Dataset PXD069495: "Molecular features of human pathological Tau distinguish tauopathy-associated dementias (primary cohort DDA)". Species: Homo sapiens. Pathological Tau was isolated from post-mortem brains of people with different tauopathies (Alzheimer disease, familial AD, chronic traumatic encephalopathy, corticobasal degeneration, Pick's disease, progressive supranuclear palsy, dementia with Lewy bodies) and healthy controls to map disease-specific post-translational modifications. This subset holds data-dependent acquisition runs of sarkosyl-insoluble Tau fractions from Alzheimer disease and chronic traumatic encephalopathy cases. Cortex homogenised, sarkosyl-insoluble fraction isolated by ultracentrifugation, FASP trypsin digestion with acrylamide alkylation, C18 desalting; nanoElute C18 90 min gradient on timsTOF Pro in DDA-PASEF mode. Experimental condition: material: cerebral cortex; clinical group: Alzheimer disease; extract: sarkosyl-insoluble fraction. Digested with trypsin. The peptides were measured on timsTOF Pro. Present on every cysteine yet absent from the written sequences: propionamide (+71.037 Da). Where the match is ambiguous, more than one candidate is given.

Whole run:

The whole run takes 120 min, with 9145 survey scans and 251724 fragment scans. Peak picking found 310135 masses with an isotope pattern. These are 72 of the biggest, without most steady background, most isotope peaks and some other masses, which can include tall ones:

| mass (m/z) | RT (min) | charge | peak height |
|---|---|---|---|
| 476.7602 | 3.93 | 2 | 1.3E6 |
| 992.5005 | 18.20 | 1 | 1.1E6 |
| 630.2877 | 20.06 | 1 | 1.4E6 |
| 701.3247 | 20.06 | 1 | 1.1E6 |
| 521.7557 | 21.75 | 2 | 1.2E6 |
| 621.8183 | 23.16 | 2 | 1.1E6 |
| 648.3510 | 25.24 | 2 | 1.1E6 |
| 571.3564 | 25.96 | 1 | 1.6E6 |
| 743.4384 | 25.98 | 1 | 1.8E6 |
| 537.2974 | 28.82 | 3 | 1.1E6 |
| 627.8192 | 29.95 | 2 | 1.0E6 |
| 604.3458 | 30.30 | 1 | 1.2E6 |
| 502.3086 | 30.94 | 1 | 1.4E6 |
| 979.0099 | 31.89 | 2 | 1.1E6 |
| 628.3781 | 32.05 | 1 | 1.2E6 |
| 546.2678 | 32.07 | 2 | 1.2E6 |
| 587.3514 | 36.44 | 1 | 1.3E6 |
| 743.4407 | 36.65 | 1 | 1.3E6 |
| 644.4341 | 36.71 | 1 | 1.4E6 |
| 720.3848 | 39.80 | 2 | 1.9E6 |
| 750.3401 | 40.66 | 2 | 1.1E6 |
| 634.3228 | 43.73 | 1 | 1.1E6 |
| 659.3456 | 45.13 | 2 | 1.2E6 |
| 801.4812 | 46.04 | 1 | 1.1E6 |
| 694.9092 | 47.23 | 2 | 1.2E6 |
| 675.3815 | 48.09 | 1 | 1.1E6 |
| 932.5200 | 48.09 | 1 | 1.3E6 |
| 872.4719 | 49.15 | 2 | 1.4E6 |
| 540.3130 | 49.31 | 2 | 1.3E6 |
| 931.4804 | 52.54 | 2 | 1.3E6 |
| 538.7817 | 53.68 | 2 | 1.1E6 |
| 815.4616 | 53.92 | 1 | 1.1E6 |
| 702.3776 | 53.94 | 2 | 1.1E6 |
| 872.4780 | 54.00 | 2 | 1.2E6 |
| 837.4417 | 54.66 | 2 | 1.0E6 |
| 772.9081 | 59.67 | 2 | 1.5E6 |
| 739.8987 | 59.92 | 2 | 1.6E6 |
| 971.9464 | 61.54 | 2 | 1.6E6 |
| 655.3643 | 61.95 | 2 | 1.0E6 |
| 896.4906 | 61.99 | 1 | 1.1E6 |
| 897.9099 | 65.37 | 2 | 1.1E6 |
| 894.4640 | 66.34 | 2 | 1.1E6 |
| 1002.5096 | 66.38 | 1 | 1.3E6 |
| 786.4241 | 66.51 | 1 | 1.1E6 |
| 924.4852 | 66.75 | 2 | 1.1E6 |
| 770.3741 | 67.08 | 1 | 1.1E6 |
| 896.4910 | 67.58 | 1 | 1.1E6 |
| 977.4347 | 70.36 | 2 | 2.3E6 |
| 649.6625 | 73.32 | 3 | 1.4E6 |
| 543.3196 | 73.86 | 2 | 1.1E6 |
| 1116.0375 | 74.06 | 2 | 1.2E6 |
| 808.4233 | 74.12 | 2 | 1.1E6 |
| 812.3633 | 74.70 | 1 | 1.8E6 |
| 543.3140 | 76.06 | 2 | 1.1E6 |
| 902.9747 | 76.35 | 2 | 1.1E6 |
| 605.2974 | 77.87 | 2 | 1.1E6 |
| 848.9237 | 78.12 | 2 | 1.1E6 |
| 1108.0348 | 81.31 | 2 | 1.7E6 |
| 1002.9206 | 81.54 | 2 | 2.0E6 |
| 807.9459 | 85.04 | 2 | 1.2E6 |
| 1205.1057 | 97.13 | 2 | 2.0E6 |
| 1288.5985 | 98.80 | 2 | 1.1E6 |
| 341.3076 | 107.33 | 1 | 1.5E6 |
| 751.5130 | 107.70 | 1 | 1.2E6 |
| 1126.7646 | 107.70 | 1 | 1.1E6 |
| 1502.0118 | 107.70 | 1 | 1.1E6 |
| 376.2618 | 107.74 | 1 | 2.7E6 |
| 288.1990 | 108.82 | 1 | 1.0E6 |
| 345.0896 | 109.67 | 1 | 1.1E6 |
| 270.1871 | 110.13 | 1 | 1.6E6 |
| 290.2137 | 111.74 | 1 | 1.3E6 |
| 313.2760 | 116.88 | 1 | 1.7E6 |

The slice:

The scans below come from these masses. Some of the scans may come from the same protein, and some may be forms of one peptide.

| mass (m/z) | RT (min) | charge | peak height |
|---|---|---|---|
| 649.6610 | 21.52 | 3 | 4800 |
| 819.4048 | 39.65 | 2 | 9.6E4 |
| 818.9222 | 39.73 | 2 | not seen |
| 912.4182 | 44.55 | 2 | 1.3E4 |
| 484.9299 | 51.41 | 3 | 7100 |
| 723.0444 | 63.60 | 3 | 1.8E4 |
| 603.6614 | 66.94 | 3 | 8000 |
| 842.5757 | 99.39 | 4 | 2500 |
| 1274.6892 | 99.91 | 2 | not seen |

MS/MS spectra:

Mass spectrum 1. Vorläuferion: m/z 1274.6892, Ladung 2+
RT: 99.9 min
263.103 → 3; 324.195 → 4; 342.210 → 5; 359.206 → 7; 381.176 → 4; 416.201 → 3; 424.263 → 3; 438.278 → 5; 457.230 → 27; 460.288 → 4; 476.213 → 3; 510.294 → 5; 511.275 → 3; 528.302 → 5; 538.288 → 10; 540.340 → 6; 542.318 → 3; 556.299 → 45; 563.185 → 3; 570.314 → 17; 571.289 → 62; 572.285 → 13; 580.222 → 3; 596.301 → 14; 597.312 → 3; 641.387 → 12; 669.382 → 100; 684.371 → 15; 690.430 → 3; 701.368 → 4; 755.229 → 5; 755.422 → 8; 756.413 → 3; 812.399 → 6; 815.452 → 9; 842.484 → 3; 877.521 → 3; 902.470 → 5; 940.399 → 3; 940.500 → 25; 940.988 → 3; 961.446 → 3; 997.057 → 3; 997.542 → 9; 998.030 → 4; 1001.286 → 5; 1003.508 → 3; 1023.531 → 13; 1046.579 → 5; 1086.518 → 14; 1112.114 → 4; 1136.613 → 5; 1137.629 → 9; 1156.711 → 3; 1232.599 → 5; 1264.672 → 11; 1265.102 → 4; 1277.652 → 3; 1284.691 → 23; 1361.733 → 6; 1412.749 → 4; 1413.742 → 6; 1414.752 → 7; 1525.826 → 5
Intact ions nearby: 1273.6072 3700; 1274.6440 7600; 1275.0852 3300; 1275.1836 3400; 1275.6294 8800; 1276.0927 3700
Putative peptide: VDIEVLPQELQPALTFALPDPSR
Confidence in the match: confident
Matched peaks: [(359.21, "y3+"), (457.23, "b4+"), (528.30, "a5+"), (538.29, "b5-H2O+"), (556.30, "b5+"), (571.29, "y5+"), (596.30, "internal PQELQ"), (641.39, "a6+"), (669.38, "b6+"), (684.37, "y6+"), (902.47, "y8+"), (940.50, "y17++"), (997.06, "y18++"), (1003.51, "y9+"), (1023.53, "b9+"), (1046.58, "y19++"), (1136.61, "b10+"), (1264.67, "b11+"), (1284.69, "y12+"), (1361.73, "b12+"), (1412.75, "y13+"), (1413.74, "y13+ 13C"), (1414.75, "b13-H2O+"), (1525.83, "y14+")]

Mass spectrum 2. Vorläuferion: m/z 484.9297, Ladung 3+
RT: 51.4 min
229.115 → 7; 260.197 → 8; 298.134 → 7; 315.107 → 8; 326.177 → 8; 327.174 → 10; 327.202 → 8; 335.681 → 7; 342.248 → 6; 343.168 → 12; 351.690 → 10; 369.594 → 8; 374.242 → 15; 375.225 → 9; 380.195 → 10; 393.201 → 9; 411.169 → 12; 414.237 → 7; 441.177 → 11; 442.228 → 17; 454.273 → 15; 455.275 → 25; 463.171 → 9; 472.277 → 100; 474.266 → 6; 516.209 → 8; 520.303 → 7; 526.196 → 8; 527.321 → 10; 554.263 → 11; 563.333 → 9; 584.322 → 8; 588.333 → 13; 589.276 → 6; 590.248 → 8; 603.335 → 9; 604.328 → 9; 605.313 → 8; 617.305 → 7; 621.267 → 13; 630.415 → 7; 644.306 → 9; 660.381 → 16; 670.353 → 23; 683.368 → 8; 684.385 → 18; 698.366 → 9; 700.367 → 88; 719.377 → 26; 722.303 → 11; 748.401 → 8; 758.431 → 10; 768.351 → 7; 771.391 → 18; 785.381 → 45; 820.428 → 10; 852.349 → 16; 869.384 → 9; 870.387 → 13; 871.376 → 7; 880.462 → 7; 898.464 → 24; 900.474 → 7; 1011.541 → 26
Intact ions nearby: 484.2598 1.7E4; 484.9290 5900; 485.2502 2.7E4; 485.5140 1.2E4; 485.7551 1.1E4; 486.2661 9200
Putative peptide: LDNVLLDSEGHIK
Confidence in the match: confident
Matched peaks: [(229.12, "b2+"), (260.20, "y2+"), (327.20, "internal NVL"), (335.68, "y6++"), (414.24, "a4+"), (442.23, "b4+"), (454.27, "y4+"), (604.33, "y11-NH3++"), (670.35, "y6+"), (768.35, "y7-NH3+"), (785.38, "y7+"), (880.46, "y8-H2O+"), (898.46, "y8+"), (1011.54, "y9+")]

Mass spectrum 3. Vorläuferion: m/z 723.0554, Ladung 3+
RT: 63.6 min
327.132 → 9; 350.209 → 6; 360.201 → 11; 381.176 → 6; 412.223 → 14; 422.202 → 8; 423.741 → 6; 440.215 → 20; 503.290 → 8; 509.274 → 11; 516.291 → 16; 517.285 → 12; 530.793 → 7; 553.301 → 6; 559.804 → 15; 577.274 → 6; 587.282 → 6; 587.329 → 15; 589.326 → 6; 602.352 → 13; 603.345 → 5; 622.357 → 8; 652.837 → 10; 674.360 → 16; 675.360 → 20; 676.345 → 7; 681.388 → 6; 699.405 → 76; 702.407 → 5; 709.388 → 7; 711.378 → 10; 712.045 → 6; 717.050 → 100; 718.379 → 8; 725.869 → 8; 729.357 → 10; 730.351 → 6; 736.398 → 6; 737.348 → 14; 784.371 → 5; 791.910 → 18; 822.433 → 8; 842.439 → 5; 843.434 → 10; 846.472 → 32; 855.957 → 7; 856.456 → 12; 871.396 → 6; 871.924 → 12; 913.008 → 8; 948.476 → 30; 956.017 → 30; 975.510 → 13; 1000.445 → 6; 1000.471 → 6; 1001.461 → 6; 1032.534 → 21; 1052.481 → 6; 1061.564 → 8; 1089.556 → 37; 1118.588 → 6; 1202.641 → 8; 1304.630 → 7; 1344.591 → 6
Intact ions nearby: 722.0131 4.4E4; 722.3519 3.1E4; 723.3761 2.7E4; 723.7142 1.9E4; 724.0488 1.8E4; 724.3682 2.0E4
Putative peptide: QQSIKPGPELGGEFPVQDLK
Confidence in the match: confident
Matched peaks: [(327.13, "b3-NH3+"), (350.21, "y6++"), (381.18, "internal PGPE"), (423.74, "y7++"), (440.22, "b4-NH3+"), (530.79, "b10-H2O++"), (553.30, "internal PVQDL"), (602.35, "y5+"), (681.39, "y6-H2O+"), (699.41, "y6+"), (717.05, "prec-H2O+++"), (725.87, "b14-H2O++"), (791.91, "y15++"), (846.47, "y7+"), (855.96, "y16++"), (856.46, "y16++ 13C"), (948.48, "b9-NH3+"), (956.02, "y18++"), (975.51, "y8+"), (1032.53, "y9+"), (1061.56, "b10-NH3+"), (1089.56, "y10+"), (1118.59, "b11-NH3+"), (1202.64, "y11+")]

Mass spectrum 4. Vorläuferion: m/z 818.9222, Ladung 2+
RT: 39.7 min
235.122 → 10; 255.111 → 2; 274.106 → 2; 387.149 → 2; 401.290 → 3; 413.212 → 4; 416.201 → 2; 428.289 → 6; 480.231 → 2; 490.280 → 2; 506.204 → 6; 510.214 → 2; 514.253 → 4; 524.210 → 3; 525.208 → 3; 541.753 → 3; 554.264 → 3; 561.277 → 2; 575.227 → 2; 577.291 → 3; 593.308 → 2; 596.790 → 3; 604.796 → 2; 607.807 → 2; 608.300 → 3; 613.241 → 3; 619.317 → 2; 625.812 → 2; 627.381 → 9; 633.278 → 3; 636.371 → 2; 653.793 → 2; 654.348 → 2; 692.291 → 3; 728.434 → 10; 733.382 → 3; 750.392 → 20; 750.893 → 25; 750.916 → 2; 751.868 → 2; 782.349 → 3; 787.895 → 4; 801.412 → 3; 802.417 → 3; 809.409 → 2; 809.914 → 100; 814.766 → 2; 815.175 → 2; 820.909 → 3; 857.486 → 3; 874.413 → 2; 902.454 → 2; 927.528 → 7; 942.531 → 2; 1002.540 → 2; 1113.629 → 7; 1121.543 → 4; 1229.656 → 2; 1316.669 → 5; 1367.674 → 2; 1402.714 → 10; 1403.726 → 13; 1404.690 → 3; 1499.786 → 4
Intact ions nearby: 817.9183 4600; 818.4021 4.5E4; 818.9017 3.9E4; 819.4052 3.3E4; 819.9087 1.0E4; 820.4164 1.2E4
Putative peptide: HPSSDSVAQTPELLR
Confidence in the match: confident
Matched peaks: [(235.12, "b2+"), (401.29, "y3+"), (506.20, "b5-H2O+"), (524.21, "b5+"), (554.26, "b11++"), (627.38, "y5+"), (692.29, "b7-H2O+"), (728.43, "y6+"), (750.39, "y14++"), (750.89, "y14++ 13C"), (809.91, "prec-H2O++"), (927.53, "y8+"), (1113.63, "y10+"), (1402.71, "y13+"), (1403.73, "y13+ 13C"), (1499.79, "y14+")]

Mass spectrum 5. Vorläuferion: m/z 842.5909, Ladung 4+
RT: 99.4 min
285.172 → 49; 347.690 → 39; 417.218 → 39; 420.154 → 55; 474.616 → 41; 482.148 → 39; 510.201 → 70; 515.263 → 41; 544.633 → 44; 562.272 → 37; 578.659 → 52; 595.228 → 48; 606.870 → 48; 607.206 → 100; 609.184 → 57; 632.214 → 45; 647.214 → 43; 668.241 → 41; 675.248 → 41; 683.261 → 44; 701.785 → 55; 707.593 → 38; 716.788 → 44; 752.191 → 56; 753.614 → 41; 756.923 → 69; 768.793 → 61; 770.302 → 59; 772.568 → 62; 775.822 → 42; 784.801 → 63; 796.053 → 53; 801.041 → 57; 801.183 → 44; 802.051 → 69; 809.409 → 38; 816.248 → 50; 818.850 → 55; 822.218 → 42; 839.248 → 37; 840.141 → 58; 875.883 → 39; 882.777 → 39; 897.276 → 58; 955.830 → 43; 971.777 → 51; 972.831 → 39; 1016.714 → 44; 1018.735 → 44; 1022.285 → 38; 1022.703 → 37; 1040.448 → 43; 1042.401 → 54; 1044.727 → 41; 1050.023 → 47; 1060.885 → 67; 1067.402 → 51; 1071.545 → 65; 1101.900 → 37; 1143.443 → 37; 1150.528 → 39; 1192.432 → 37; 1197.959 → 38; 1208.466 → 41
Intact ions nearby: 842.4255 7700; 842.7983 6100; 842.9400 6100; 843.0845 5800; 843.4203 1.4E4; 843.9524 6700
Putative peptide: unknown

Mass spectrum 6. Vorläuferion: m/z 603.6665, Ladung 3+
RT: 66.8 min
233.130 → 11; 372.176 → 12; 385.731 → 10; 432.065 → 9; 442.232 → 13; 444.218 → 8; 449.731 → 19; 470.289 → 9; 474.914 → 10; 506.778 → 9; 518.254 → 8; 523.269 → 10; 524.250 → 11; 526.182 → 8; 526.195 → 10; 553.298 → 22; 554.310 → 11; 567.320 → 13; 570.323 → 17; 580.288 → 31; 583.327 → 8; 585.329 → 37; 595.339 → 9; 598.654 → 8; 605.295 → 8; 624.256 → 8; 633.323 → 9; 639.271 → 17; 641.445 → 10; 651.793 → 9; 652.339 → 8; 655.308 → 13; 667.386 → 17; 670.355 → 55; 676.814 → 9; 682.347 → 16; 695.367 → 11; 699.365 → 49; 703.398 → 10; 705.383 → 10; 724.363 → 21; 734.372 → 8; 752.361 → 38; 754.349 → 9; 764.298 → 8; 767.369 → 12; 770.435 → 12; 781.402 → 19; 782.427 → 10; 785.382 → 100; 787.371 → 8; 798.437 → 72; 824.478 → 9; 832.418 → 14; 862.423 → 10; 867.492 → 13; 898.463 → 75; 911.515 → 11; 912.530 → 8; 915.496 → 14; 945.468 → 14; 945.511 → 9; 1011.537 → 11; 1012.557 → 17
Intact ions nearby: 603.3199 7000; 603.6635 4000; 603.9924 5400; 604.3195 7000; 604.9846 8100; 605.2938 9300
Compared with scan 2, the neutral mass is about 356.21 Da heavier. Shared peaks include that scan's y6+, y7+, y8+ and y9+. Shifted by that mass: scan 2's b2+ to 585.33 (b5+ here), b4+ to 798.44 (b7+ here).
Putative peptide: DLKLDNVLLDSEGHIK
Confidence in the match: confident
Matched peaks: [(442.23, "internal LDNV"), (449.73, "y8++"), (470.29, "b4+"), (567.32, "b5-H2O+"), (570.32, "b10++"), (583.33, "y5+"), (585.33, "b5+"), (652.34, "y6-H2O+"), (670.36, "y6+"), (682.35, "b6-NH3+"), (699.37, "b6+"), (767.37, "y7-H2O+"), (781.40, "b7-NH3+"), (782.43, "y14-NH3++"), (785.38, "y7+"), (798.44, "b7+"), (898.46, "y8+"), (911.52, "b8+"), (1011.54, "y9+")]

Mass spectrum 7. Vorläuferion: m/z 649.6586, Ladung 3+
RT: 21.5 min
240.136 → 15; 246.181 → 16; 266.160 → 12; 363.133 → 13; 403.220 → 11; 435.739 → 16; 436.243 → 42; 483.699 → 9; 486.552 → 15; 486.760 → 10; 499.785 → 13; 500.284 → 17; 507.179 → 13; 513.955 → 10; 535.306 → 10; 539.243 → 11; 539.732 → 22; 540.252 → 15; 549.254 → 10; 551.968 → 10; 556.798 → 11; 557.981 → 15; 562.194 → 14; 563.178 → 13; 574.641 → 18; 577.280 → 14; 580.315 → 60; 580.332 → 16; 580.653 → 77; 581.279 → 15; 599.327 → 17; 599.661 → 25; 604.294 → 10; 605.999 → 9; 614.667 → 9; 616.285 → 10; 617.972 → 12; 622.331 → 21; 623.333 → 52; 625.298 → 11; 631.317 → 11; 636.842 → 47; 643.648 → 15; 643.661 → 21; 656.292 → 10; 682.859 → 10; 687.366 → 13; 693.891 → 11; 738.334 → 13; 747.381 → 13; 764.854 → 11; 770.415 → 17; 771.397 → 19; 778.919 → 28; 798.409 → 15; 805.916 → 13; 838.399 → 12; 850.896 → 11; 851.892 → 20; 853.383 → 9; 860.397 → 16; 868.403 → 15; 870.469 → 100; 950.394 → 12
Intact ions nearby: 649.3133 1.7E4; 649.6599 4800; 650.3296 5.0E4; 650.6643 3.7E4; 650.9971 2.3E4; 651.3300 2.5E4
Putative peptide: no reliable match

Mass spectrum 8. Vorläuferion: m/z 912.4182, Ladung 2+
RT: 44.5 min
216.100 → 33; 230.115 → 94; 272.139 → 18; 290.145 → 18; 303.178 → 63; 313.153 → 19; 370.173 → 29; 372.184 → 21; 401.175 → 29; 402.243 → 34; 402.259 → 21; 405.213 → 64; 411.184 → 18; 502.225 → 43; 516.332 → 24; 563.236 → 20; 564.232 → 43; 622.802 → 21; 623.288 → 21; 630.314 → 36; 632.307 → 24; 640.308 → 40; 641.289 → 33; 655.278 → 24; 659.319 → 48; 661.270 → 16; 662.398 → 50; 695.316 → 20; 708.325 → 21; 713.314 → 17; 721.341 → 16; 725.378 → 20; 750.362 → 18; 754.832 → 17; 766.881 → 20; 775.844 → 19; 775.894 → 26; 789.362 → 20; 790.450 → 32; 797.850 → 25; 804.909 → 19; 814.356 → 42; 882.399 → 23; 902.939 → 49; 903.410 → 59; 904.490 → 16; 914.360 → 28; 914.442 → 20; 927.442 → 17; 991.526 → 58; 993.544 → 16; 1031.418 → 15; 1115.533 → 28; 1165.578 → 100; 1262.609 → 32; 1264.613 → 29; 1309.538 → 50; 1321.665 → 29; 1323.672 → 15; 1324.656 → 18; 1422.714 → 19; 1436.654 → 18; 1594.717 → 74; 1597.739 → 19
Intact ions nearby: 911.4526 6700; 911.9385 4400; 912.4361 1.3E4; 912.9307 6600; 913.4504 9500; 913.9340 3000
Putative peptide: EGLRPGDTTSTFCGTPN
Confidence in the match: likely
Matched peaks: [(230.12, "y2+"), (313.15, "y3-H2O+"), (370.17, "y4-H2O+"), (622.80, "b12-H2O++"), (623.29, "b12-NH3++"), (708.33, "b7-NH3+"), (789.36, "b15-NH3++"), (797.85, "b15++"), (903.41, "prec-H2O++"), (927.44, "b9+"), (1115.53, "b11+"), (1262.61, "b12+"), (1436.65, "b13+"), (1594.72, "b15+")]

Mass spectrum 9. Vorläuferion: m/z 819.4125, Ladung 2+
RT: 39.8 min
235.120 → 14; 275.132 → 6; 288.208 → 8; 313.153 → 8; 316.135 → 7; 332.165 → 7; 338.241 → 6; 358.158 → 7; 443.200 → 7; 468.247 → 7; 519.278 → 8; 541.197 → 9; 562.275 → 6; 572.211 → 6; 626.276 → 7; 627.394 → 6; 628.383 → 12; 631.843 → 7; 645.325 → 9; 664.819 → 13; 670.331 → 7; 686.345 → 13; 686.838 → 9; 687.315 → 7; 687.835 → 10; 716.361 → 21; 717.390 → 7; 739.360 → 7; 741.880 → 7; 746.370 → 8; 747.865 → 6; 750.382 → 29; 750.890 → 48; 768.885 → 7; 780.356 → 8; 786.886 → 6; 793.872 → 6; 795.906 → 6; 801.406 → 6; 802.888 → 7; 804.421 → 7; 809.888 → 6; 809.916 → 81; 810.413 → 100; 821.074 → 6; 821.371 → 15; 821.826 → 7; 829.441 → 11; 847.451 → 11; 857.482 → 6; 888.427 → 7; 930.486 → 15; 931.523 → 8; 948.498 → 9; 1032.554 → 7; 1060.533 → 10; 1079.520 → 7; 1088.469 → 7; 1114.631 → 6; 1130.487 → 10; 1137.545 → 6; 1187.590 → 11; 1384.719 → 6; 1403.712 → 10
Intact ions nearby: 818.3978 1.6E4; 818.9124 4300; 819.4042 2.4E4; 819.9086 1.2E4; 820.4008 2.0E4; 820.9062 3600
Relative to scan 4, the neutral mass is about 0.98 Da heavier. The peaks in common include scan 4's b2+ and y5+. Shifted by that mass, divided by the ion's charge: that scan's y10+ to 1114.63, y13+ to 1403.71, y14++ to 750.89.
Putative peptide: HPSSDSVAQ[Deamidated]TPELLR
Confidence in the match: likely
Matched peaks: [(235.12, "b2+"), (288.21, "y2+"), (627.39, "y5+"), (741.88, "y14-H2O++"), (750.89, "y14++"), (810.41, "prec-H2O++"), (857.48, "y7+"), (1114.63, "y10+"), (1403.71, "y13+")]

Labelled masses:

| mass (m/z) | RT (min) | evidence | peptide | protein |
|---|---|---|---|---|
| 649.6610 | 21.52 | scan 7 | unassigned | - |
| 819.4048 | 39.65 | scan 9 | HPSSDSVAQ[Deamidated]TPELLR (uncertain) | MADD, if the peptide is right |
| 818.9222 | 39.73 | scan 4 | HPSSDSVAQTPELLR | MADD |
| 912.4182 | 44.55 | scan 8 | EGLRPGDTTSTFCGTPN (uncertain) | PRKCI, if the peptide is right |
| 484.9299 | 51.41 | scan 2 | LDNVLLDSEGHIK | PRKCI |
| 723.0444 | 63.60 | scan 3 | QQSIKPGPELGGEFPVQDLK | MADD |
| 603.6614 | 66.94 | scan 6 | DLKLDNVLLDSEGHIK | PRKCI |
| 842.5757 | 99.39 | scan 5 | unassigned | - |
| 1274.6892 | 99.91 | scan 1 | VDIEVLPQELQPALTFALPDPSR | MADD |

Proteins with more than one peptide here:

- Scans 1, 3 and 4: 3 peptides of MAP kinase-activating death domain protein (MADD, Q8WXG6). These scans cover residues 22-36, 267-289 and 1533-1552 of its 1647 residues. Scan 9 may belong here too.
- Scans 2 and 6: 2 peptides of Protein kinase C iota type (PRKCI, P41743). These scans cover residues 378-393 of its 596 residues. Scan 8 may belong here too.